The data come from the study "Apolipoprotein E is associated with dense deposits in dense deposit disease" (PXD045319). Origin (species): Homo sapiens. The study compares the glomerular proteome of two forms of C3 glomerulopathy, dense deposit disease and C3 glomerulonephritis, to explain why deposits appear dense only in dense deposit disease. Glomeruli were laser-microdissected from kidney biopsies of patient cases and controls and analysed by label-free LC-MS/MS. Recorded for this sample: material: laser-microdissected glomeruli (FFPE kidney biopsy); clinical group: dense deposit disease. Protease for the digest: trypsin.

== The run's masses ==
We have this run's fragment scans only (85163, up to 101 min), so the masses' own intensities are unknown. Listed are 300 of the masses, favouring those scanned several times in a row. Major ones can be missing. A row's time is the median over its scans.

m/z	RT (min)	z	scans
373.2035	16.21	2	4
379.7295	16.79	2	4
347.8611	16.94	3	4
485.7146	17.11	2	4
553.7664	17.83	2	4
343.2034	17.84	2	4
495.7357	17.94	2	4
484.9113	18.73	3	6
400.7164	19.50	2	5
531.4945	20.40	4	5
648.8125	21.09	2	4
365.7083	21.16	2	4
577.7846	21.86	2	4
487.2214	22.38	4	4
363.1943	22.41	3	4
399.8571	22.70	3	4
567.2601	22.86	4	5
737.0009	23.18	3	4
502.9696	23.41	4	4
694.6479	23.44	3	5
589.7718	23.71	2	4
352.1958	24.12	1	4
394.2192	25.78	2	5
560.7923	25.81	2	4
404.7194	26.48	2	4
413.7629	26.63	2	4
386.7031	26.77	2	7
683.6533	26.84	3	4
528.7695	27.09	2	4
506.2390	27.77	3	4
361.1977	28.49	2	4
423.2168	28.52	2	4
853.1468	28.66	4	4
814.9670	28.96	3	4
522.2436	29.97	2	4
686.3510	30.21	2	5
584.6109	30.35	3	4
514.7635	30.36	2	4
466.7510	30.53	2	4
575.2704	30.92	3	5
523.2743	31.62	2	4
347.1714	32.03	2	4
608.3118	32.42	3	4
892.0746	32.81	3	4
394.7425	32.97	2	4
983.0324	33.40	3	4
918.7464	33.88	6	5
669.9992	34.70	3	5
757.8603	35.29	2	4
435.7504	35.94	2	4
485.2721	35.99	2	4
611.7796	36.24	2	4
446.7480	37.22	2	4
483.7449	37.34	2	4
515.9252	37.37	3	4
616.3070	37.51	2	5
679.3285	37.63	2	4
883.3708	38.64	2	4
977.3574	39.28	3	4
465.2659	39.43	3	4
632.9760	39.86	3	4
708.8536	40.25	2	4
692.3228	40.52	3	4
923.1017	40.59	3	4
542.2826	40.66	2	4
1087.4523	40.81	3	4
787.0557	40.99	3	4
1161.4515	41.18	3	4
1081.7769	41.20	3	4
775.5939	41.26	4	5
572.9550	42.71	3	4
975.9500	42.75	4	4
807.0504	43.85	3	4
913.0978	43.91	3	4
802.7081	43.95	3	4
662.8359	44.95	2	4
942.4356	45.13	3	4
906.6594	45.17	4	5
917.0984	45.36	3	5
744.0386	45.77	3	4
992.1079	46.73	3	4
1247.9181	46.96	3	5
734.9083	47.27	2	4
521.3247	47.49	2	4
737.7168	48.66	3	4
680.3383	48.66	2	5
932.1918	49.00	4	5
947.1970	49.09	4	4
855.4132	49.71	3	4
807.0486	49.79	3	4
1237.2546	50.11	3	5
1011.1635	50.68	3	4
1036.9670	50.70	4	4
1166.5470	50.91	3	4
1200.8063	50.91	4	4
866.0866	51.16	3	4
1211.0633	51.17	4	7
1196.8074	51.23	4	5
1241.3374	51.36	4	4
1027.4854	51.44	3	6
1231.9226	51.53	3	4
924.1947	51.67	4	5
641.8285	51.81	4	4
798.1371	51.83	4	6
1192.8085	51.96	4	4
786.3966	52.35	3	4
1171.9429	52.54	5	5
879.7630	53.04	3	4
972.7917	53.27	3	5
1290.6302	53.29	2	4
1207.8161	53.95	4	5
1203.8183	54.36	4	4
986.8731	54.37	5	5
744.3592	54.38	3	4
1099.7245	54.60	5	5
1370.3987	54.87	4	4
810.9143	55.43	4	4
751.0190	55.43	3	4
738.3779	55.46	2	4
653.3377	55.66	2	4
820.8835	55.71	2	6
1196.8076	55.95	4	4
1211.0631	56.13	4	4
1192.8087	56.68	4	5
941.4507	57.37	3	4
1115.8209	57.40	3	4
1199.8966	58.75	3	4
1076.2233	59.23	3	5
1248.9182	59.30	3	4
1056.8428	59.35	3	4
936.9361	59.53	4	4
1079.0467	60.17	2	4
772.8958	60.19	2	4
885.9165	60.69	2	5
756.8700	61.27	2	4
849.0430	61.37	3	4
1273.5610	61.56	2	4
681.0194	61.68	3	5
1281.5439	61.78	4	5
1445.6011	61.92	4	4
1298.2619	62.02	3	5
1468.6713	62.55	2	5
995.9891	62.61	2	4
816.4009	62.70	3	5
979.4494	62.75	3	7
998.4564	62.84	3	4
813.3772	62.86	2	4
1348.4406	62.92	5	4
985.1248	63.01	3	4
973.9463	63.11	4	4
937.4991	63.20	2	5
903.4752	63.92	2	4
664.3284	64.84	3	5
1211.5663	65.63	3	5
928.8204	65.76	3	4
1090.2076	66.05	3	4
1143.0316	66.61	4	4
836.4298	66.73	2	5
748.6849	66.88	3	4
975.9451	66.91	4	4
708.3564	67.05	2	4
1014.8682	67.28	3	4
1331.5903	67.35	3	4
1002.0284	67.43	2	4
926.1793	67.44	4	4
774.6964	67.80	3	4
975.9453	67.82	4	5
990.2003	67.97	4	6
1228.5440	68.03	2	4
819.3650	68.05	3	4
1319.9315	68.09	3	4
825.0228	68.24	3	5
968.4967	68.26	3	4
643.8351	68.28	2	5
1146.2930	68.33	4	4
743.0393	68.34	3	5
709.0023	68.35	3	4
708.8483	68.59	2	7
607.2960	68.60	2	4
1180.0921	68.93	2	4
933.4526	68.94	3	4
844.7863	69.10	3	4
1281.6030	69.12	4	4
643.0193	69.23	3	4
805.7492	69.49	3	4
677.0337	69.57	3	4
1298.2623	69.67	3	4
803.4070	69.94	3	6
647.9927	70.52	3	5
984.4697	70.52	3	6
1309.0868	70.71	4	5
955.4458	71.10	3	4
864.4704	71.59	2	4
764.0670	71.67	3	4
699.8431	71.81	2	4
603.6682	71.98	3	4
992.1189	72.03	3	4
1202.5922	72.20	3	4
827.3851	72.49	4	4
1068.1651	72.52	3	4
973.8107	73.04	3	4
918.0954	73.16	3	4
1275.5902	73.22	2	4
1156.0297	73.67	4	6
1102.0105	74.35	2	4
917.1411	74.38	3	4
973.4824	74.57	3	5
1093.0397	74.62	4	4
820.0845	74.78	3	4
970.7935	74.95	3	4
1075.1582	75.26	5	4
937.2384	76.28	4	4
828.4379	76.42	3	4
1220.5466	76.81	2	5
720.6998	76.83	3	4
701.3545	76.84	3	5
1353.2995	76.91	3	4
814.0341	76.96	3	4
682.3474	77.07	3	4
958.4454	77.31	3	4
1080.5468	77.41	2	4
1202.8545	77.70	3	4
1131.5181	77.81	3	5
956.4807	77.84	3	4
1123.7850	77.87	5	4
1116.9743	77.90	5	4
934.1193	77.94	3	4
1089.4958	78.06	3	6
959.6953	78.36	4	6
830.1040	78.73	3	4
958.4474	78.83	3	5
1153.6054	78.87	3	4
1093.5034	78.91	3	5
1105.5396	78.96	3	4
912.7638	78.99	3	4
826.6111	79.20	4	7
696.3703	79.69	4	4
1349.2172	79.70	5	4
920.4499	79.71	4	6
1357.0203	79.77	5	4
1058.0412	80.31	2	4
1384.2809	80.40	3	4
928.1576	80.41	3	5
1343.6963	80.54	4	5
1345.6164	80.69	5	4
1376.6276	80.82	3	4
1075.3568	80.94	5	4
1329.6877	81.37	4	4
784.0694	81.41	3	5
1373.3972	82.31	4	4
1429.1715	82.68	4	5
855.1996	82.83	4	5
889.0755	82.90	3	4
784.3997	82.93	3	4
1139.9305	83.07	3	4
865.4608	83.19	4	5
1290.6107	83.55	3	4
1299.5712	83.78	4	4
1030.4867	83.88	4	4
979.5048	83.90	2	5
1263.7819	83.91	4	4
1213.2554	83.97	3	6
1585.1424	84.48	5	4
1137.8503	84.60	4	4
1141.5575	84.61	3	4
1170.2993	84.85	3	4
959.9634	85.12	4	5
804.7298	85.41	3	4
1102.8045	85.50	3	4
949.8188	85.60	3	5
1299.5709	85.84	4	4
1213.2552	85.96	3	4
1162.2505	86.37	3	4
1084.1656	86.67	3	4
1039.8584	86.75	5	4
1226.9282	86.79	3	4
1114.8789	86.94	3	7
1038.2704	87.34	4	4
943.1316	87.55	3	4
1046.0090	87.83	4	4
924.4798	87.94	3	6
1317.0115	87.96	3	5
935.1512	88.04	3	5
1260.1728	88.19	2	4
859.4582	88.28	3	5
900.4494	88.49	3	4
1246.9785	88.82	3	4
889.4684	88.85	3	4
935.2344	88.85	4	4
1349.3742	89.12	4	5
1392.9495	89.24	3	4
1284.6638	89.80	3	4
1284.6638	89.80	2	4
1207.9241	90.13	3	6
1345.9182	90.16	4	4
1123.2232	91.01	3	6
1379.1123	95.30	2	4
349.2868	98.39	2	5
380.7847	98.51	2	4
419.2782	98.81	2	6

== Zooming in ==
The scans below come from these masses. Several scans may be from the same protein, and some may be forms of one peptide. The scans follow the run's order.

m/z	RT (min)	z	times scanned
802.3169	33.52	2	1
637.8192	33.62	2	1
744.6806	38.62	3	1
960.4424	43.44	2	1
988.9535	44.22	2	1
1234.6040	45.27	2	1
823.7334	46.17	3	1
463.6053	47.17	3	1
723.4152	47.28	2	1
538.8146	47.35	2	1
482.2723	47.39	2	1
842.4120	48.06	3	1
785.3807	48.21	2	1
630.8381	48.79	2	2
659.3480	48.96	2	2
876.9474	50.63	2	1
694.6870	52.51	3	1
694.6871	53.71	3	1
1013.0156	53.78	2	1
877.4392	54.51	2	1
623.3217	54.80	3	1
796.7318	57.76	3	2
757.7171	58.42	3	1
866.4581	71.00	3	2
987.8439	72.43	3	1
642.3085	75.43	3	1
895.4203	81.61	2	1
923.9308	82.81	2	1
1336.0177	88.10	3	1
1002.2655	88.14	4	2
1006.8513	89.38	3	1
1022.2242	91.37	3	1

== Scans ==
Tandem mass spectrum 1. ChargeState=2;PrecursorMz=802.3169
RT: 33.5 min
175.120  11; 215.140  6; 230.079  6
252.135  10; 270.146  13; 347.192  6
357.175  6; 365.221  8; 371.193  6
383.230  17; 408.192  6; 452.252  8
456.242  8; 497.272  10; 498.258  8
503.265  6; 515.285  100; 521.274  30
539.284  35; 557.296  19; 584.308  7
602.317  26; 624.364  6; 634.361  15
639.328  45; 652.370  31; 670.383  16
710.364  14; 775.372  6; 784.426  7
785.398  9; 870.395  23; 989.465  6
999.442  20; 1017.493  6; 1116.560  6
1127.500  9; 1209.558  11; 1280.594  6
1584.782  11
Peak annotations: y5 = 639.328, y7 = 870.395, y8 = 999.442, y6 = 710.364, y1 = 175.120, y9 = 1127.500, b2 = 230.079
Putative peptide: (cam)-GDSC(cam)QEC(cam)APGFYR
Posterior probability: 0.70

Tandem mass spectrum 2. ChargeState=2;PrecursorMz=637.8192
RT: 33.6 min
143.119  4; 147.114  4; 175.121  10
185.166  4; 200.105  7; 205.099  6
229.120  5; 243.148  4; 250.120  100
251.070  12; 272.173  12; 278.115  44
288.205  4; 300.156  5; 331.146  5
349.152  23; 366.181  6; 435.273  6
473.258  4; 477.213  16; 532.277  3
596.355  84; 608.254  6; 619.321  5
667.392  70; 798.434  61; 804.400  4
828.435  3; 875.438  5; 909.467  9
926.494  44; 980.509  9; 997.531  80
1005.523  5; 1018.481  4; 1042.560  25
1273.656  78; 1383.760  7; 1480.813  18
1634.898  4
Peak annotations: a2 = 250.120, y5 = 596.355, y9 = 997.531, y6 = 667.392, y7 = 798.434, b2 = 278.115, y8 = 926.494, b3 = 349.152, b4 = 477.213, y2 = 272.173, y1 = 175.121, y9-17 = 980.509, y8-17 = 909.467, int. AQ = 200.105, b5 = 608.254, b3-18 = 331.146
Putative peptide: (cam)-GYAQMAPVQPR
Posterior probability: 0.60

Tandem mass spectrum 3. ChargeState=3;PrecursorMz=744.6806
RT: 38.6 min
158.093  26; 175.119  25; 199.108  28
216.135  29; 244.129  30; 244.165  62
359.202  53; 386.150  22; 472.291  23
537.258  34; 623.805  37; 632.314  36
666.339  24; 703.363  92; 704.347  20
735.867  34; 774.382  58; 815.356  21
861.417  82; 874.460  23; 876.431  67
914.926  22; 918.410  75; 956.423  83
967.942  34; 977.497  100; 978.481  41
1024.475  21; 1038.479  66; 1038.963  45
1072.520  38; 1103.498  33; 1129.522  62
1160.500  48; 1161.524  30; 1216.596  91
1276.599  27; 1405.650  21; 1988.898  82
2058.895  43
Peak annotations: y6 = 703.363, b9 = 956.423, y8 = 861.417, y19 = 1988.898, y20(2+) = 1038.479, y11 = 1129.522, y7 = 774.382, y3 = 359.202, b11 = 1160.500, y20-17 = 2058.895, y10 = 1072.520, y5 = 632.314, b10 = 1103.498, b2 = 244.129, a2 = 216.135, y12 = 1276.599, y1-17 = 158.093, y1 = 175.119, y4 = 472.291, b3-18 = 386.150, y18(2+) = 914.926
Putative peptide: (cam)-VSC(cam)ISSHGAFGPNSAAC(cam)LPSR
Posterior probability: 0.75

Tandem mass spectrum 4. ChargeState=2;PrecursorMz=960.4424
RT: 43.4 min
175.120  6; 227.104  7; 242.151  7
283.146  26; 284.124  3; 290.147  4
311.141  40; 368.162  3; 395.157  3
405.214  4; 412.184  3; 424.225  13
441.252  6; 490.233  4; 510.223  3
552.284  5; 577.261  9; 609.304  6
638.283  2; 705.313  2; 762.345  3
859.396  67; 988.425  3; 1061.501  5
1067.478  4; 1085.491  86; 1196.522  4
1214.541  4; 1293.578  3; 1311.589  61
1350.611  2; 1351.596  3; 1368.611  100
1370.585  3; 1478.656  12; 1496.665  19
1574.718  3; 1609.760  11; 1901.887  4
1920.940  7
Peak annotations: y13 = 1368.611, y10 = 1085.491, y8 = 859.396, y12 = 1311.589, b2 = 311.141, a2 = 283.146, y14 = 1496.665, b3 = 424.225, y14-18 = 1478.656, y15 = 1609.760, y5 = 577.261, int. PE = 227.104, int. LQ = 242.151, y1 = 175.120, b5 = 609.304, b9 = 1061.501, b4 = 552.284, y11 = 1214.541, int. YLQ = 405.214, y10-18 = 1067.478, y2 = 290.147, y11-18 = 1196.522, int. QGPE = 412.184, y12-18 = 1293.578, y7 = 762.345, int. GPE = 284.124, y13-18 = 1350.611
Putative peptide: FYLQGPEPEPGQGTEDR
Posterior probability: 0.99

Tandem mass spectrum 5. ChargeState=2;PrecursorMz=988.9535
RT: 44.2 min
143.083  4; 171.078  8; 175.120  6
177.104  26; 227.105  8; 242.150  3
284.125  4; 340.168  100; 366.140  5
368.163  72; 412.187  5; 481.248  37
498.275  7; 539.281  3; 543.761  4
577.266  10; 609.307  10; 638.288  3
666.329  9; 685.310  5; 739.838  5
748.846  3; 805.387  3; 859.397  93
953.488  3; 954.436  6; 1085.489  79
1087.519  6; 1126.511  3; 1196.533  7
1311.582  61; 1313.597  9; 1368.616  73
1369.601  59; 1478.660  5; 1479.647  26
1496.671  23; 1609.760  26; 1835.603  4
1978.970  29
Against scan 4, this peptide measures about 57.02 Da heavier. Recurring here: scan 4's y1, y5, y8, y10, y12, y13, y14 and y15. Shifted by that mass: scan 4's b2 to 368.163, b3 to 481.248, b4 to 609.307, b5 to 666.329.
Peak annotations: a2 = 340.168, y8 = 859.397, y10 = 1085.489, y13 = 1368.616, b2 = 368.163, y12 = 1311.582, b3 = 481.248, y15 = 1609.760, y14-17 = 1479.647, a1 = 177.104, y14 = 1496.671, y5 = 577.266, b4 = 609.307, b5 = 666.329, int. PE = 227.105, y11-18 = 1196.533, y1 = 175.120, y14-18(2+) = 739.838, y14-18 = 1478.660, int. QGPE = 412.187, int. GPE = 284.125, int. LQ = 242.150, y15(2+) = 805.387, y14(2+) = 748.846
Putative peptide: (cam)-FYLQGPEPEPGQGTEDR
Posterior probability: 0.70

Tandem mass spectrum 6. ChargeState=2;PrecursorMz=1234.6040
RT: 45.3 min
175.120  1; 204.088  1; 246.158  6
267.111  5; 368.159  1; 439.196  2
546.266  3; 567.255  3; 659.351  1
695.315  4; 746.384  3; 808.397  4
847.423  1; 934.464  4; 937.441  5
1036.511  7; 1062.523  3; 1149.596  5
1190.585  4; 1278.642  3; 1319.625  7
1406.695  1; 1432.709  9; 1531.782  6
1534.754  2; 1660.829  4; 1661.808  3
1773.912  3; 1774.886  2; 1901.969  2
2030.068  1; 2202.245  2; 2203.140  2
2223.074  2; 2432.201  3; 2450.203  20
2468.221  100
Peak annotations: p = 2468.221, y13 = 1432.709, y12 = 1319.625, b9 = 1036.511, y14 = 1531.782, y2 = 246.158, b8 = 937.441, b10 = 1149.596, b2 = 267.111, y15 = 1660.829, b6 = 695.315, y9 = 934.464, b7 = 808.397, y11 = 1190.585, y5 = 546.266, b11 = 1278.642, b5 = 567.255, y16 = 1773.912, y10 = 1062.523, y7 = 746.384, b20 = 2223.074, b13 = 1534.754, y17 = 1901.969, b4 = 439.196, b3 = 368.159, y6 = 659.351, b12 = 1406.695, y1 = 175.120
Putative peptide: HETAQQLEVLEQQSTSLGQDAR
Posterior probability: 0.99

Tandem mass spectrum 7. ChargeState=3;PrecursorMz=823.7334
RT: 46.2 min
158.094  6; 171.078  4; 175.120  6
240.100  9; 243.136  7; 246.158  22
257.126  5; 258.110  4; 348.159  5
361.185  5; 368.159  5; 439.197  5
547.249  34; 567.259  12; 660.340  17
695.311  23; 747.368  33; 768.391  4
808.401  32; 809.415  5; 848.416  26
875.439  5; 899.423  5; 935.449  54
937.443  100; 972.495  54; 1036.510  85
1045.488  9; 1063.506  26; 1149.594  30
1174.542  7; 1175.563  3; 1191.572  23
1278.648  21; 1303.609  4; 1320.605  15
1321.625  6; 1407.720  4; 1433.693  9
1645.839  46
Against scan 6, this peptide measures about 0.98 Da heavier. Shared peaks include scan 6's b6, b7, b8, b9, b10, b11, y1 and y2. Moved by the same mass: scan 6's y5 to 547.249, y6 to 660.340, y7 to 747.368, y9 to 935.449, y10 to 1063.506.
Peak annotations: b8 = 937.443, b9 = 1036.510, y9 = 935.449, y5 = 547.249, y7 = 747.368, b7 = 808.401, b10 = 1149.594, y10 = 1063.506, y8 = 848.416, b6 = 695.311, y11 = 1191.572, y2 = 246.158, b11 = 1278.648, y6 = 660.340, y12 = 1320.605, b5 = 567.259, int. EQ-18 = 240.100, y13 = 1433.693, y10-18 = 1045.488, y11-17 = 1174.542, int. LE = 243.136, y1-17 = 158.094, y1 = 175.120, b3 = 368.159, b4 = 439.197, int. QQ = 257.126, b6(2+) = 348.159, y3 = 361.185, int. EQ = 258.110
Putative peptide: HETAQQLEVLEQQSTSLGQ(deam)DAR
Posterior probability: 0.98

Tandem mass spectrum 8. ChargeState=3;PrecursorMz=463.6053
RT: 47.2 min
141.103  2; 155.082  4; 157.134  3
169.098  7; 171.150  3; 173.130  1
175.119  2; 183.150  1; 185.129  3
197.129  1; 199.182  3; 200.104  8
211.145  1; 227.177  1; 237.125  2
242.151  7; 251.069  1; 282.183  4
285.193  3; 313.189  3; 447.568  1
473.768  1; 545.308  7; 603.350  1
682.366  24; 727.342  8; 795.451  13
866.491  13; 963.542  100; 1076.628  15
Peak annotations: y8 = 963.542, y5 = 682.366, y9 = 1076.628, y6 = 795.451, y7 = 866.491, b3 = 200.104, int. PA = 169.098, y4 = 545.308, int. QL = 242.151, int. LPA = 282.183, int. LL-28 = 199.182, a4 = 285.193, int. AL-28 = 157.134, b4 = 313.189, int. AL = 185.129, y1 = 175.119, int. PA-28 = 141.103, int. LL = 227.177, int. LP-28 = 183.150, int. LP = 211.145
Putative peptide: AGALLPAIHEQLR
Posterior probability: 0.99

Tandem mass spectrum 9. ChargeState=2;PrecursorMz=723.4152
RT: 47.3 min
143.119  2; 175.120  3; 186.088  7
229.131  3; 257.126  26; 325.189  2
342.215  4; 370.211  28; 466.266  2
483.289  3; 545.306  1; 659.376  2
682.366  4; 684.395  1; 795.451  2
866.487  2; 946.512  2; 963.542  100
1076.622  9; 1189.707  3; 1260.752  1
Against scan 8, the neutral mass is about 57.02 Da heavier. Shared peaks include scan 8's y1, y4, y5, y6, y7, y8 and y9. Shifted by that mass: that scan's b3 to 257.126, b4 to 370.211.
Peak annotations: y8 = 963.542, b4 = 370.211, b3 = 257.126, y9 = 1076.622, b2 = 186.088, y5 = 682.366, a4 = 342.215, y10 = 1189.707, a3 = 229.131, y1 = 175.120, b5 = 483.289, y8-17 = 946.512, y6 = 795.451, y7 = 866.487, y4 = 545.306, y11 = 1260.752
Putative peptide: (cam)-AGALLPAIHEQLR
Posterior probability: 0.70

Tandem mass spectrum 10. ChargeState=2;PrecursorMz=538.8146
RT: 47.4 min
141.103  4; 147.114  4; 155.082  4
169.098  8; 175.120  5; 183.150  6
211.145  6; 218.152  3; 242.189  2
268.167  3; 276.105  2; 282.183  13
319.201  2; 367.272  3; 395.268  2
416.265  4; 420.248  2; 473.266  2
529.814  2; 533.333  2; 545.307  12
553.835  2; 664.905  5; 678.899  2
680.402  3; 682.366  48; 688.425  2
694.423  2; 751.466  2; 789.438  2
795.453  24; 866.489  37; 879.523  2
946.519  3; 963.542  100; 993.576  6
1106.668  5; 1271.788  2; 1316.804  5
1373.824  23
Against scan 8, this peptide measures about 312.18 Da lighter. The peaks in common include that scan's y1, y4, y5, y6, y7 and y8.
Peak annotations: y8 = 963.542, y5 = 682.366, y7 = 866.489, y6 = 795.453, b3 = 282.183, y4 = 545.307, int. PA = 169.098, b2 = 211.145, a2 = 183.150, y1 = 175.120, int. PA-28 = 141.103, y3 = 416.265, y8-17 = 946.519, a4 = 367.272, b4 = 395.268, y8-18(2+) = 473.266, p-18(2+) = 529.814
Putative peptide: LPAIHEQLR
Posterior probability: 0.99

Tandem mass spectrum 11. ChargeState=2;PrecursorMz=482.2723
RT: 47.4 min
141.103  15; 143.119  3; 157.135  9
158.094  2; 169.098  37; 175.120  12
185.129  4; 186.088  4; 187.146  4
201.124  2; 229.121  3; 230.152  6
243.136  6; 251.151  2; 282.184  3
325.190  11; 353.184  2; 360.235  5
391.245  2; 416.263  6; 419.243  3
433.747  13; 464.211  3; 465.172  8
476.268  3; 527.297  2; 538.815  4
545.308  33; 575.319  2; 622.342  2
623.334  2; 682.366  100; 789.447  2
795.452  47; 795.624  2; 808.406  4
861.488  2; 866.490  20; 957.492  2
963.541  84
Relative to scan 10, this peptide measures about 113.08 Da lighter. Shared peaks include that scan's y1, y3, y4, y5, y6 and y7. Shifted by that mass: that scan's b3 to 169.098 (b2 here), b4 to 282.184 (b3 here).
Peak annotations: y5 = 682.366, p = 963.541, y6 = 795.452, b2 = 169.098, y4 = 545.308, y7 = 866.490, a2 = 141.103, y7(2+) = 433.747, y1 = 175.120, int. AI-28 = 157.135, y3 = 416.263, int. AI = 185.129, b3 = 282.184, b4 = 419.243, y4-18 = 527.297, y1-17 = 158.094, int. IH = 251.151, a4 = 391.245
Putative peptide: PAIHEQLR
Posterior probability: 0.99

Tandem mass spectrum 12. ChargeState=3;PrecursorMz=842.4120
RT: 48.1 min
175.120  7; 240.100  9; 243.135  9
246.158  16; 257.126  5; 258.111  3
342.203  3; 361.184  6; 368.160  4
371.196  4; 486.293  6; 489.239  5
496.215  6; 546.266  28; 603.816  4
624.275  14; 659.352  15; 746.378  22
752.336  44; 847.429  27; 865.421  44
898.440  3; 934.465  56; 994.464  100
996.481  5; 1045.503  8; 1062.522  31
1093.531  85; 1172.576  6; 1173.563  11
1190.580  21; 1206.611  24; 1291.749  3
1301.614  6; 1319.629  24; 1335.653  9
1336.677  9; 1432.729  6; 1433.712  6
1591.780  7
Peak annotations: b8 = 994.464, b9 = 1093.531, y9 = 934.465, b7 = 865.421, b6 = 752.336, y10 = 1062.522, y5 = 546.266, y8 = 847.429, b10 = 1206.611, y12 = 1319.629, y7 = 746.378, y11 = 1190.580, y2 = 246.158, y6 = 659.352, b5 = 624.275, y11-17 = 1173.563, b11 = 1335.653, int. LE = 243.135, int. EQ-18 = 240.100, y10-17 = 1045.503, b13 = 1591.780, y1 = 175.120, b4 = 496.215, y11-18 = 1172.576, y12-18 = 1301.614, y3 = 361.184, y4 = 489.239, int. QQ = 257.126, int. QLE = 371.196, b10(2+) = 603.816, b6-17(2+) = 368.160, int. LEV = 342.203, int. EQ = 258.111
Putative peptide: H(cam)ETAQQLEVLEQQSTSLGQDAR
Posterior probability: 0.30
Could also be: (cam)-HETAQQLEVLEQQSTSLGQDAR (0.20)
The site of the modification is ambiguous.

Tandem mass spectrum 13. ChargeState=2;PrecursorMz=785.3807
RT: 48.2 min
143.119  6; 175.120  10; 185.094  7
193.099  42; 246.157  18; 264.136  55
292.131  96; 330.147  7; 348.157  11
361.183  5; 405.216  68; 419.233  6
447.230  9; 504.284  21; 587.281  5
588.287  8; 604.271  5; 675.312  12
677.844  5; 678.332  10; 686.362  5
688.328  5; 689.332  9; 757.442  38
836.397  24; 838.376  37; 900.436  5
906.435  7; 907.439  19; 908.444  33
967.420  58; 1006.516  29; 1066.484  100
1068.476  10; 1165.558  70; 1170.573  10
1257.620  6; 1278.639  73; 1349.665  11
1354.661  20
Peak annotations: y9 = 1066.484, b2 = 292.131, y11 = 1278.639, y10 = 1165.558, b3 = 405.216, y8 = 967.420, a2 = 264.136, a1 = 193.099, y7 = 838.376, b4 = 504.284, y2 = 246.157, y6 = 675.312, y12 = 1349.665, y1 = 175.120, y5 = 604.271, y3 = 361.183
Putative peptide: (cam)-YALVVEYANEDAR
Posterior probability: 0.85

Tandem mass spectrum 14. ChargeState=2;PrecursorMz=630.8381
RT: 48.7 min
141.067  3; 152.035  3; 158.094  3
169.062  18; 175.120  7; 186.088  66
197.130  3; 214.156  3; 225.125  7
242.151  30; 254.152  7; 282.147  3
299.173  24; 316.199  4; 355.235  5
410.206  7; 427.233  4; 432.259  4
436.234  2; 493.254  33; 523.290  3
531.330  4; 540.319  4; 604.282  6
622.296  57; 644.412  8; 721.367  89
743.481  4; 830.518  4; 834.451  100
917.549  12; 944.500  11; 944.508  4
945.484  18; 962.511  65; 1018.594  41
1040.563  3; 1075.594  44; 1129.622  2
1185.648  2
Peak annotations: y7 = 834.451, y6 = 721.367, b2 = 186.088, y8 = 962.511, y5 = 622.296, y9 = 1075.594, y4 = 493.254, b3 = 299.173, b2-17 = 169.062, y8-17 = 945.484, y8-18 = 944.500, b4-17 = 410.206, y1 = 175.120, y5-18 = 604.282, int. LQL = 355.235, b4 = 427.233, b5 = 540.319, b5-17 = 523.290, a2 = 158.094, b3-17 = 282.147, y3 = 436.234, y10-18 = 1185.648
Putative peptide: GQLQLVEGNFR
Posterior probability: 0.99
Probable co-eluting peptide: LQTSSVLVSGLR, charge 2, m/z 630.37; its peaks: b2 = 242.151, y4 = 432.259, y5 = 531.330, y6 = 644.412, y7 = 743.481, y8 = 830.518, y9 = 917.549, y10 = 1018.594

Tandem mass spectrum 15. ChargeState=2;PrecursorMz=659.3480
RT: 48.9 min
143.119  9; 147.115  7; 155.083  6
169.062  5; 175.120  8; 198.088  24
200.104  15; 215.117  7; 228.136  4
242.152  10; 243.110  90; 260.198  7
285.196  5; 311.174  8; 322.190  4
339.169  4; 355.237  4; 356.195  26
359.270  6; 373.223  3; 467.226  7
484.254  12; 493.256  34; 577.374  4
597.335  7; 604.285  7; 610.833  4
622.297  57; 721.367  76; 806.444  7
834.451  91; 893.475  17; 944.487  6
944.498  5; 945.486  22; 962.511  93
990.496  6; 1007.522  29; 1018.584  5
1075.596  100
Compared with scan 14, the neutral mass is about 57.02 Da heavier. Recurring here: scan 14's y1, y4, y5, y6, y7, y8 and y9. Shifted by that mass: that scan's b2 to 243.110, b3 to 356.195, b4 to 484.254, b5 to 597.335.
Peak annotations: y9 = 1075.596, y8 = 962.511, y7 = 834.451, b2 = 243.110, y6 = 721.367, y5 = 622.297, y4 = 493.256, b3 = 356.195, y8-17 = 945.486, b4 = 484.254, int. QL = 242.152, y1 = 175.120, b5 = 597.335, a2 = 215.117, b4-17 = 467.226, y5-18 = 604.285, y8-18 = 944.498, y2 = 322.190, int. LQL = 355.237, b3-17 = 339.169
Putative peptide: (cam)-GQLQLVEGNFR
Posterior probability: 0.70

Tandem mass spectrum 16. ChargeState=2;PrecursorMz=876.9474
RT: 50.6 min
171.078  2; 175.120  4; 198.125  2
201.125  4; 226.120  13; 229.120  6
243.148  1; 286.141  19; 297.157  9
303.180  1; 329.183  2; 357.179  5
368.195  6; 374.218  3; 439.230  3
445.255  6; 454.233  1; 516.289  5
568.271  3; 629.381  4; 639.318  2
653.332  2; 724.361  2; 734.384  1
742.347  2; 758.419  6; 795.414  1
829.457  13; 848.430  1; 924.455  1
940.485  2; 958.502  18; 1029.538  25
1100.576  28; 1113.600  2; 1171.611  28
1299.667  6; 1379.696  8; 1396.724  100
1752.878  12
Peak annotations: y14 = 1396.724, y11 = 1100.576, y12 = 1171.611, y10 = 1029.538, b3 = 286.141, y9 = 958.502, int. PQ = 226.120, y8 = 829.457, int. APQ = 297.157, b15 = 1379.696, y7 = 758.419, y4 = 445.255, b2 = 229.120, int. APQA = 368.195, y13 = 1299.667, b4 = 357.179, y5 = 516.289, y6 = 629.381, a2 = 201.125, y1 = 175.120, y3 = 374.218, int. PQAAA = 439.230, b7 = 653.332, int. PQ-28 = 198.125, y9-18 = 940.485, b8 = 724.361, a4 = 329.183, y15(2+) = 734.384, b5 = 454.233, b9 = 795.414, y2 = 303.180, b10 = 924.455
Putative peptide: DLGAPQAAAEAELAAAQR
Posterior probability: 0.99

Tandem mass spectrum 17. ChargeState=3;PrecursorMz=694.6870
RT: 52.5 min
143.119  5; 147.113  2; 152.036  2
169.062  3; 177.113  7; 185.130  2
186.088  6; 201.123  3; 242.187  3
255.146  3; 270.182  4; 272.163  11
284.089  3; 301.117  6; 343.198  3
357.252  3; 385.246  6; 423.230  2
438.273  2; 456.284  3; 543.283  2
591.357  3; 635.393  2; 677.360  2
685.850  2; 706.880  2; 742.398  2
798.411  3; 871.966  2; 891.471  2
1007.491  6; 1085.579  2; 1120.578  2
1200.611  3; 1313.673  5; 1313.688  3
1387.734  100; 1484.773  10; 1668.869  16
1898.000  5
Peak annotations: y16 = 1668.869, b3 = 301.117, b2 = 186.088, y12 = 1313.673, b2-17 = 169.062, b3-17 = 284.089, y11 = 1200.611, y14(2+) = 742.398, y17(2+) = 891.471, y13(2+) = 706.880, y10 = 1085.579, y10(2+) = 543.283, y1 = 147.113
Putative peptide: GQDLGQAVLDAGH(cam)SVSTLEK
Posterior probability: 0.30

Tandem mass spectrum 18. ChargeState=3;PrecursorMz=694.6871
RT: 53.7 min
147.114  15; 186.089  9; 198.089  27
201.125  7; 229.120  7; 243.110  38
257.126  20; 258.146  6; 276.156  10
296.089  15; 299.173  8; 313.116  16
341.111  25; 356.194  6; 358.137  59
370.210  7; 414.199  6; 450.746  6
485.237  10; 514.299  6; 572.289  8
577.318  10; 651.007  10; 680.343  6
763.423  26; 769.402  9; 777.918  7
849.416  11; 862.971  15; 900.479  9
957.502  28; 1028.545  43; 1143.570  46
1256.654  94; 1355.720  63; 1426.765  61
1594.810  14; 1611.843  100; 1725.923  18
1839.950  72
Peak annotations: y16 = 1611.843, y12 = 1256.654, y18 = 1839.950, y13 = 1355.720, y14 = 1426.765, b3 = 358.137, y11 = 1143.570, y10 = 1028.545, b2 = 243.110, y9 = 957.502, y7 = 763.423, b3-17 = 341.111, int. GQA = 257.126, y17(2+) = 862.971, y1 = 147.114, y16-17 = 1594.810, y2 = 276.156, y5 = 577.318, y8 = 900.479, y15-17(2+) = 769.402, int. GQ = 186.089, int. LGQ = 299.173, y11(2+) = 572.289, int. LGQA = 370.210, y15(2+) = 777.918, int. DL-28 = 201.125, int. DL = 229.120, y8(2+) = 450.746, y2-18 = 258.146, int. QDLG = 414.199, int. GQAV = 356.194
Putative peptide: (cam)-GQDLGQAVLDAGHSVSTLEK
Posterior probability: 0.70

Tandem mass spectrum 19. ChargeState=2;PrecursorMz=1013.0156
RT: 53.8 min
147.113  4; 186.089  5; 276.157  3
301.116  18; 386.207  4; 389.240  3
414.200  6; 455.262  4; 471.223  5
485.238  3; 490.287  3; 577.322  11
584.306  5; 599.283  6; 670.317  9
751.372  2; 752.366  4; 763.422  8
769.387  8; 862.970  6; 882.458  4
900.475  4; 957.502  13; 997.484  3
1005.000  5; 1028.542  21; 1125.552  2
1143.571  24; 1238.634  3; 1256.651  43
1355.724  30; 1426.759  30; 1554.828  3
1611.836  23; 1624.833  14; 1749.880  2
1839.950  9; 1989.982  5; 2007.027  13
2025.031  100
Peak annotations: p = 2025.031, y12 = 1256.651, y14 = 1426.759, y13 = 1355.724, y11 = 1143.571, y16 = 1611.836, y10 = 1028.542, b3 = 301.116, y9 = 957.502, y5 = 577.322, b7 = 670.317, y18 = 1839.950, b8 = 769.387, y7 = 763.422, y17(2+) = 862.970, b4 = 414.200, b6 = 599.283, b2 = 186.089, b5 = 471.223, y8 = 900.475, a4 = 386.207, y1 = 147.113, b8-17 = 752.366, y4 = 490.287, y2 = 276.157, y12-18 = 1238.634, y3 = 389.240, y15 = 1554.828, b18 = 1749.880, b12 = 1125.552, b8-18 = 751.372
Putative peptide: GQDLGQAVLDAGHSVSTLEK
Posterior probability: 0.99

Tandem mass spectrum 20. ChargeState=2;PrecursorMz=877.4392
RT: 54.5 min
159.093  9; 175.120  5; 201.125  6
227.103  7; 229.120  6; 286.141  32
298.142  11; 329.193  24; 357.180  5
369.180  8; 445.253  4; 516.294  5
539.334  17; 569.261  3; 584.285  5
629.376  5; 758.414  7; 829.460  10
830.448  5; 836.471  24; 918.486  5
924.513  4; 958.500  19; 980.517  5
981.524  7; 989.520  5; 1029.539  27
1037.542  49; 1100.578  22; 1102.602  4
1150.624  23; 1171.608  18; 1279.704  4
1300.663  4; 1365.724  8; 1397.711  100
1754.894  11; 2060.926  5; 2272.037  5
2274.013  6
Relative to scan 16, the neutral mass is about 0.98 Da heavier. Shared peaks include scan 16's y5, y6, y7, y8, y9, y10, y11 and y12. Moved by the same mass: scan 16's y13 to 1300.663, y14 to 1397.711.
Peak annotations: y14 = 1397.711, b3 = 286.141, y10 = 1029.539, y11 = 1100.578, y9 = 958.500, y12 = 1171.608, int. APQ(deam) = 298.142, y8 = 829.460, int. APQ(deam)A = 369.180, int. PQ(deam) = 227.103, y7 = 758.414, b2 = 229.120, a2 = 201.125, b4 = 357.180, y5 = 516.294, y1 = 175.120, y6 = 629.376, y4 = 445.253, y13 = 1300.663, int. PQ(deam)AAAE = 569.261
Putative peptide: DLGAPQ(deam)AAAEAELAAAQR
Posterior probability: 0.99

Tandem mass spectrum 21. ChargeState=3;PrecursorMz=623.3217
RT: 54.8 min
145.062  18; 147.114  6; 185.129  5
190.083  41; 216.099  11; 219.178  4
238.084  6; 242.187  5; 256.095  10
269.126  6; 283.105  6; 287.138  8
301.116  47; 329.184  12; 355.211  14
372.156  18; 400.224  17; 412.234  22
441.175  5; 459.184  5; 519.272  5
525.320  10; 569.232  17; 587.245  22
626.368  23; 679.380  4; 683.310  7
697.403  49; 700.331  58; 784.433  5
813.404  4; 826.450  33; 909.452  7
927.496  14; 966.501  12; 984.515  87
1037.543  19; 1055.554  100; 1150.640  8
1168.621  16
Peak annotations: y11 = 1055.554, y10 = 984.515, b6 = 700.331, y7 = 697.403, b2 = 301.116, y8 = 826.450, y6 = 626.368, b5 = 587.245, y4 = 412.234, y11-18 = 1037.543, a1 = 145.062, b3 = 372.156, b5-18 = 569.232, int. ASQL = 400.224, y9 = 927.496, y3 = 355.211, int. SQL = 329.184, y10-18 = 966.501, int. SQ = 216.099, y5 = 525.320, y12-18 = 1150.640, int. QAS = 287.138, b6-17 = 683.310, y1 = 147.114, b2-18 = 283.105, int. QAS-18 = 269.126, int. LA = 185.129, y16(2+) = 784.433, y11-18(2+) = 519.272, b4 = 459.184, b4-18 = 441.175, b7 = 813.404
Putative peptide: (cam)-DQASQLLAGTEATLGHAK
Posterior probability: 0.75

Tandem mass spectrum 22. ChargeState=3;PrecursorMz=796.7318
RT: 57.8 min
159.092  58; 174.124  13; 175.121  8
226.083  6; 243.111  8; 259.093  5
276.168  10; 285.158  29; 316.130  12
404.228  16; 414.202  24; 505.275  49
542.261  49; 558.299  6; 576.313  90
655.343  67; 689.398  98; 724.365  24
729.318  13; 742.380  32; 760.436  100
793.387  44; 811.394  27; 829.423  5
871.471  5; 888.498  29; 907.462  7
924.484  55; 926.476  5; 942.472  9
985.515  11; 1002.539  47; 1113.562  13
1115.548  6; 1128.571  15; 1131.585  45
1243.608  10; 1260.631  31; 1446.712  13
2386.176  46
Peak annotations: y7 = 760.436, y6 = 689.398, y5 = 576.313, b5 = 655.343, immonium W = 159.092, b8-18 = 924.484, b4 = 542.261, y4 = 505.275, y9 = 1002.539, y10 = 1131.585, b6 = 742.380, y11 = 1260.631, b2 = 285.158, y8 = 888.498, b7-18 = 811.394, b6-18 = 724.365, b3 = 414.202, y3 = 404.228, b9 = 1128.571, y12 = 1446.712, y10-18 = 1113.562, int. WE = 316.130, y9-17 = 985.515, y2 = 276.168, y11-17 = 1243.608, y1 = 175.121, int. NQ = 243.111, y5-18 = 558.299, int. EE = 259.093, y8-17 = 871.471
Putative peptide: (cam)-VQEQLSSLWEENQALATQTR
Posterior probability: 0.70

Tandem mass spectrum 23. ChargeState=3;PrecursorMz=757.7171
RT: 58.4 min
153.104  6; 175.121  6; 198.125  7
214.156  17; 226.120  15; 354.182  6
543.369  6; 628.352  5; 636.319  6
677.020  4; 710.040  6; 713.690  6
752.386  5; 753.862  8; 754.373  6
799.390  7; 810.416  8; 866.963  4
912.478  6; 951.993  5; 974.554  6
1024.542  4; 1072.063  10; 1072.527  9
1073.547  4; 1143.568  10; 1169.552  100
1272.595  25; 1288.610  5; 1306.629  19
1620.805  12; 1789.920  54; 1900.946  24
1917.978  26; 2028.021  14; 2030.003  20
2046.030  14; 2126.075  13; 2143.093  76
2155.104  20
Peak annotations: y9 = 1169.552, y18 = 2143.093, y15 = 1789.920, y16 = 1917.978, y16-17 = 1900.946, y10 = 1306.629, b2 = 226.120, y17-18 = 2028.021, y17 = 2046.030, y18-17 = 2126.075, y18(2+) = 1072.063, y13(2+) = 810.416, y12(2+) = 753.862, y6 = 799.390, a2 = 198.125, y7 = 912.478, b3 = 354.182, y5 = 636.319, y1 = 175.121, y10-18 = 1288.610, y14(2+) = 866.963
Putative peptide: (cam)-APQQGLLSLHPC(cam)LYSTLC(cam)R
Posterior probability: 0.85

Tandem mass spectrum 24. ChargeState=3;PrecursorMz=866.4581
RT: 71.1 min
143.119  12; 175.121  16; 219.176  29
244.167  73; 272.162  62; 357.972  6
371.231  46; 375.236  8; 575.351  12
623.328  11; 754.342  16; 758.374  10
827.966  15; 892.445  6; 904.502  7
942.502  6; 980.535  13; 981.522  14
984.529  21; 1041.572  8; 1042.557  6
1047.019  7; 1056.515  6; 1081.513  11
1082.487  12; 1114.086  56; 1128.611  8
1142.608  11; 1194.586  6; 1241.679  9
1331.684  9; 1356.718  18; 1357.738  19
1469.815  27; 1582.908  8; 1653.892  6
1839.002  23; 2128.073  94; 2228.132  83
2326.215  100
Peak annotations: y21 = 2326.215, y19 = 2128.073, a2 = 244.167, b2 = 272.162, y20(2+) = 1114.086, b3 = 371.231, y13 = 1469.815, y17 = 1839.002, y18(2+) = 984.529, y12 = 1356.718, y1 = 175.121, y5 = 575.351, y10 = 1142.608, b11 = 1241.679, y14 = 1582.908, y9 = 1041.572, y3 = 375.236, y8 = 904.502, y15 = 1653.892
Putative peptide: (cam)-TLVVC(cam)EGQALLDVTHSELTVTVR
Posterior probability: 0.65

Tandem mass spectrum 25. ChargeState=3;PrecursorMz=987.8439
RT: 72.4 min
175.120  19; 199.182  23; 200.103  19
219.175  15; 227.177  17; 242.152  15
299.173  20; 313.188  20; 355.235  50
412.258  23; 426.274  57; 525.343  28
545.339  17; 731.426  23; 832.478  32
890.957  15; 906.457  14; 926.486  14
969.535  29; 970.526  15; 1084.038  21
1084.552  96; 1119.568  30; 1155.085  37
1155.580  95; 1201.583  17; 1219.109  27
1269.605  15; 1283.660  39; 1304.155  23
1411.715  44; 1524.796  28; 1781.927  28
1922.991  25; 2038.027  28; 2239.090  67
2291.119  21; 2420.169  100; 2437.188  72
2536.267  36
Peak annotations: y23-17 = 2420.169, y9 = 1084.552, y22(2+) M+1 = 1155.580, y23 = 2437.188, b4 = 426.274, b3 = 355.235, y12 = 1411.715, y11 = 1283.660, y22(2+) = 1155.085, y24 = 2536.267, y7 = 832.478, y21(2+) = 1119.568, y8 = 969.535, b5 = 525.343, y19 = 2038.027, y13 = 1524.796, y23(2+) = 1219.109, y18 = 1922.991, int. LQAV = 412.258, a2 = 199.182, y6 = 731.426, y25(2+) = 1304.155, y22-18 = 2291.119, y20(2+) = 1084.038, int. LQA = 313.188, int. QAV = 299.173, y1 = 175.120, int. QA = 200.103, y5 = 545.339, b2 = 227.177, int. LQ = 242.152, y16(2+) = 890.957, y17(2+) = 926.486
Putative peptide: ILQAVQAAEDAAGQALQQADHTWATVVR
Posterior probability: 0.99

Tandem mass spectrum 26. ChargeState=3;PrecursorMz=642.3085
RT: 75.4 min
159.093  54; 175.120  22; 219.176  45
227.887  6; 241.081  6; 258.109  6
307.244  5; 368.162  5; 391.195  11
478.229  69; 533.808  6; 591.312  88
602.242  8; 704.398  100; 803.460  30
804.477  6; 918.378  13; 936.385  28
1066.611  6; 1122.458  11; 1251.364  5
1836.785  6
Peak annotations: y6 = 704.398, y5 = 591.312, y4 = 478.229, immonium W = 159.093, y7 = 803.460, b8 = 936.385, y1 = 175.120, b8-18 = 918.378, b9 = 1122.458, y3 = 391.195, b5-17 = 602.242, b2-17 = 241.081, b2 = 258.109
Putative peptide: QEFVDMEGWVLLSTDR
Posterior probability: 0.99

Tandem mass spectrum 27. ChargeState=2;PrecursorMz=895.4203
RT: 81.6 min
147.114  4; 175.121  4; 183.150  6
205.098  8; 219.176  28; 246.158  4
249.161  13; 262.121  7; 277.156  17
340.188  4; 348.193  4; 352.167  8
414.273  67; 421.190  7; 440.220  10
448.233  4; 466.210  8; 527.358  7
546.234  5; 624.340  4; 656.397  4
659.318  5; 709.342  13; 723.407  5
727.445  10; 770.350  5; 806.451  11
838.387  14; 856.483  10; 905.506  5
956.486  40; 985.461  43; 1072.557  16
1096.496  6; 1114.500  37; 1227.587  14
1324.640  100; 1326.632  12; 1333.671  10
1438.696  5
Peak annotations: y10 = 1324.640, y7 = 985.461, y8 = 1114.500, y6 = 838.387, y9 = 1227.587, y5 = 709.342, b4 = 466.210, b3 = 352.167, b2 = 205.098, int. FSW = 421.190, int. FN = 262.121, y8-18 = 1096.496, y11 = 1438.696, b5-17 = 546.234, b6-17 = 659.318, y1 = 175.121, y3 = 448.233, int. PLE = 340.188
Putative peptide: FGFNPLEFENFSWR
Posterior probability: 0.99
Probable co-eluting peptide: YLYIAVTVIESTGGFSEEAEIPGIK, charge 3, m/z 896.13; its peaks: y1 = 147.114, b2 = 277.156, y4 = 414.273, b3 = 440.220, y5 = 527.358, b5 = 624.340, y6 = 656.397, b6 = 723.407, y8 = 856.483, y10 = 1072.557, y13 = 1333.671

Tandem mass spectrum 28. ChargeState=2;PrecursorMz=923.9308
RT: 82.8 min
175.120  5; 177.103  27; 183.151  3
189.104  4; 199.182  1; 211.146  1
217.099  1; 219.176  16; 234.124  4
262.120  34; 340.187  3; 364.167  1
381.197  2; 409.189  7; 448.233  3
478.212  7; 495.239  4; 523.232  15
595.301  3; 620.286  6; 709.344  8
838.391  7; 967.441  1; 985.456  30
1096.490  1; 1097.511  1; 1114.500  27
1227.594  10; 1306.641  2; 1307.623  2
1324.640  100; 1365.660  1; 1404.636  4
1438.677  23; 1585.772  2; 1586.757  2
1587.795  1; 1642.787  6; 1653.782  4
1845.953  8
Relative to scan 27, the neutral mass is about 57.02 Da heavier. The peaks in common include scan 27's y3, y5, y6, y7, y8, y9, y10 and y11. Moved by the same mass: that scan's b2 to 262.120, b3 to 409.189, b4 to 523.232.
Peak annotations: y10 = 1324.640, b2 = 262.120, y7 = 985.456, y8 = 1114.500, a1 = 177.103, y11 = 1438.677, b4 = 523.232, y9 = 1227.594, y5 = 709.344, y6 = 838.391, b3 = 409.189, b5 = 620.286, y13 = 1642.787, y1 = 175.120, a4 = 495.239, a2 = 234.124, y3 = 448.233, int. PLE = 340.187, int. PL-28 = 183.151, y4 = 595.301, y10-18 = 1306.641, y10-17 = 1307.623, a3 = 381.197, y8-18 = 1096.490, int. PL = 211.146, y7-18 = 967.441
Putative peptide: (cam)-FGFNPLEFENFSWR
Posterior probability: 0.90

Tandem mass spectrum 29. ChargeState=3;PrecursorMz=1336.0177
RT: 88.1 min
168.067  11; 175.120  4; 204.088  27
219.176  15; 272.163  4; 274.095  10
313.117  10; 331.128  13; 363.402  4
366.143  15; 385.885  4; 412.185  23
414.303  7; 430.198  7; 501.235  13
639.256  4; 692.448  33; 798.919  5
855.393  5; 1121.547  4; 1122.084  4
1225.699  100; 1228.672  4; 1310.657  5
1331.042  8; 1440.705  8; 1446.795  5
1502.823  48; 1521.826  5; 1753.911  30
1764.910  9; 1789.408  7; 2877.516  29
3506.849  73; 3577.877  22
Peak annotations: y11 = 1225.699, y14 = 1502.823, y6 = 692.448, b4-18 = 412.185, b3 = 331.128, b5 = 501.235, b3-18 = 313.117, y16 = 1764.910, b4 = 430.198, b15 = 1521.826, b9 = 855.393, b21(2+) = 1121.547, y1 = 175.120, int. TVA = 272.163
Putative peptide: (cam)-GDTVAPGAEGLLNLRPDDFVFYVGGYPSTFTPPPLLR
Posterior probability: 0.35

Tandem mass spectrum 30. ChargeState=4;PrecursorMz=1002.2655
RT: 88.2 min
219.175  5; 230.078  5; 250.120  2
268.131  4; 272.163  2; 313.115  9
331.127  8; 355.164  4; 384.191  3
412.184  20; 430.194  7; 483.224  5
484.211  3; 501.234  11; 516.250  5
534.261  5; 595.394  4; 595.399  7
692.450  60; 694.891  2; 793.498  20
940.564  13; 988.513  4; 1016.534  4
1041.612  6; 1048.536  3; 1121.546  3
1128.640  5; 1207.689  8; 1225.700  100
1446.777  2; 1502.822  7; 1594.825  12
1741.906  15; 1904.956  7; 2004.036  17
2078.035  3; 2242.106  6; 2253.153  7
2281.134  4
Peak annotations: y11 = 1225.700, y6 = 692.450, y7 = 793.498, b4-18 = 412.184, y8 = 940.564, b5 = 501.234, b3-18 = 313.115, y11-18 = 1207.689, b3 = 331.127, b4 = 430.194, y14 = 1502.822, y9 = 1041.612, b21 = 2242.106, b2 = 230.078, y10 = 1128.640, b5-18 = 483.224, int. PSTFT = 534.261, int. PGAE = 355.164, y5 = 595.394, b20-17 = 2078.035, int. TVA = 272.163, y12(2+) = 694.891
Putative peptide: (cam)-GDTVAPGAEGLLNLRPDDFVFYVGGYPSTFTPPPLLR
Posterior probability: 0.30

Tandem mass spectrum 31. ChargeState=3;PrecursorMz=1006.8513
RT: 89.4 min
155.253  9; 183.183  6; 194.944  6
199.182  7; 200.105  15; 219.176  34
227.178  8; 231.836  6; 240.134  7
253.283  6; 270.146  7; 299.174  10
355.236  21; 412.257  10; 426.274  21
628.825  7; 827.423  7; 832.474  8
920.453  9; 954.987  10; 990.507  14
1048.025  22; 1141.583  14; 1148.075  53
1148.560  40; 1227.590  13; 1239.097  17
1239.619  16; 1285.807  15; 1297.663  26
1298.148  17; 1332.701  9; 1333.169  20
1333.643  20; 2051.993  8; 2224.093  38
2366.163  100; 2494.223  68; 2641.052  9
Peak annotations: y22 = 2366.163, y23 = 2494.223, y21(2+) = 1148.075, y20 = 2224.093, y19(2+) = 1048.025, b4 = 426.274, b3 = 355.236, y23-17(2+) = 1239.097, int. QA = 200.105, y9 = 1141.583, y18(2+) = 990.507, y17(2+) = 954.987, int. LQAV = 412.257, int. QAV = 299.174, b2 = 227.178, y7 = 832.474, a2 = 199.182
Putative peptide: ILQAVQAAEDAAGQALQQADH(cam)TWATVVR
Posterior probability: 0.35

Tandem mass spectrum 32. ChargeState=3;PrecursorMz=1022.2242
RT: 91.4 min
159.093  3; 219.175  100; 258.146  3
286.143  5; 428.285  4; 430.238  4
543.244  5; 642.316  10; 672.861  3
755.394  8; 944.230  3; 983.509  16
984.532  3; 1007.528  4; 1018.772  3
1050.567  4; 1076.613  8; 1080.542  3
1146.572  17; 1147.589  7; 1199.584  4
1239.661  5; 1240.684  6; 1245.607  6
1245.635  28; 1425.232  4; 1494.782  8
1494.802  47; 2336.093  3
Peak annotations: y13 = 1494.802, b11 = 1245.635, b10 = 1146.572, b9 = 983.509, b6 = 642.316, b7 = 755.394, y9 = 1076.613, b5 = 543.244, b2 = 286.143, y10 = 1239.661, a2 = 258.146
Putative peptide: (cam)-VEAEGVLLDYVVLLPSAYYEAALLQLR
Posterior probability: 0.35

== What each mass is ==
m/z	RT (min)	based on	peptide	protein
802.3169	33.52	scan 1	(cam)-GDSC(cam)QEC(cam)APGFYR (uncertain)	LAMA5, if the peptide is right
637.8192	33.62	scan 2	(cam)-GYAQMAPVQPR (uncertain)	LAMA5, if the peptide is right
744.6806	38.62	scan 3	(cam)-VSC(cam)ISSHGAFGPNSAAC(cam)LPSR (uncertain)	LAMA5, if the peptide is right
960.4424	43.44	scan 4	FYLQGPEPEPGQGTEDR	LAMA5
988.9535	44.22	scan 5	(cam)-FYLQGPEPEPGQGTEDR (uncertain)	LAMA5, if the peptide is right
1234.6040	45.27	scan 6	HETAQQLEVLEQQSTSLGQDAR	LAMA5
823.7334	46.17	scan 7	HETAQQLEVLEQQSTSLGQ(deam)DAR	LAMA5
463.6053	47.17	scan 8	AGALLPAIHEQLR	LAMA5
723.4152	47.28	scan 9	(cam)-AGALLPAIHEQLR (uncertain)	LAMA5, if the peptide is right
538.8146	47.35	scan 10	LPAIHEQLR	LAMA5
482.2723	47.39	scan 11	PAIHEQLR	LAMA5
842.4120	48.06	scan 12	H(cam)ETAQQLEVLEQQSTSLGQDAR (only a guess)	LAMA5, if the peptide is right
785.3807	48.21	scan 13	(cam)-YALVVEYANEDAR	LAMA5
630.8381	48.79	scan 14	GQLQLVEGNFR	LAMA5
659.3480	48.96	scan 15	(cam)-GQLQLVEGNFR (uncertain)	LAMA5, if the peptide is right
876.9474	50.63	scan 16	DLGAPQAAAEAELAAAQR	LAMA5
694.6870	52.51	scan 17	GQDLGQAVLDAGH(cam)SVSTLEK (only a guess)	LAMA5, if the peptide is right
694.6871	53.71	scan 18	(cam)-GQDLGQAVLDAGHSVSTLEK (uncertain)	LAMA5, if the peptide is right
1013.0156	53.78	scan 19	GQDLGQAVLDAGHSVSTLEK	LAMA5
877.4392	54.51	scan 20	DLGAPQ(deam)AAAEAELAAAQR	LAMA5
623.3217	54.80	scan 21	(cam)-DQASQLLAGTEATLGHAK (uncertain)	LAMA5, if the peptide is right
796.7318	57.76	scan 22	(cam)-VQEQLSSLWEENQALATQTR (uncertain)	LAMA5, if the peptide is right
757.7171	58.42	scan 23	(cam)-APQQGLLSLHPC(cam)LYSTLC(cam)R	LAMA5
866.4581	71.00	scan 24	(cam)-TLVVC(cam)EGQALLDVTHSELTVTVR (uncertain)	LAMA5, if the peptide is right
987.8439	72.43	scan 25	ILQAVQAAEDAAGQALQQADHTWATVVR	LAMA5
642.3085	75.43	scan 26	QEFVDMEGWVLLSTDR	LAMA5
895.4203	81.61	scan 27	FGFNPLEFENFSWR	LAMA5
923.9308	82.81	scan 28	(cam)-FGFNPLEFENFSWR	LAMA5
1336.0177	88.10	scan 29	(cam)-GDTVAPGAEGLLNLRPDDFVFYVGGYPSTFTPPPLLR (only a guess)	LAMA5, if the peptide is right
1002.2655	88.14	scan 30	(cam)-GDTVAPGAEGLLNLRPDDFVFYVGGYPSTFTPPPLLR (only a guess)	LAMA5, if the peptide is right
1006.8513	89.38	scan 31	ILQAVQAAEDAAGQALQQADH(cam)TWATVVR (only a guess)	LAMA5, if the peptide is right
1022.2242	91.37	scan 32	(cam)-VEAEGVLLDYVVLLPSAYYEAALLQLR (only a guess)	LAMA5, if the peptide is right

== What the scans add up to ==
- Scans 4, 6, 7, 8, 10, 11, 13, 14, 16, 19, 20, 23, 25, 26, 27 and 28: 13 peptides of Laminin subunit alpha-5 (LAMA5, O15230). These scans cover residues 891-904, 1109-1121, 1134-1152, 1645-1660, 1760-1770, 2181-2193, 2227-2248, 2330-2347, 2528-2555, 2669-2688 and 2764-2780 of its 3695 residues. Scans 1, 2, 3, 5, 9, 12, 15, 17, 18, 21, 22, 24, 29, 30, 31 and 32 may belong here too.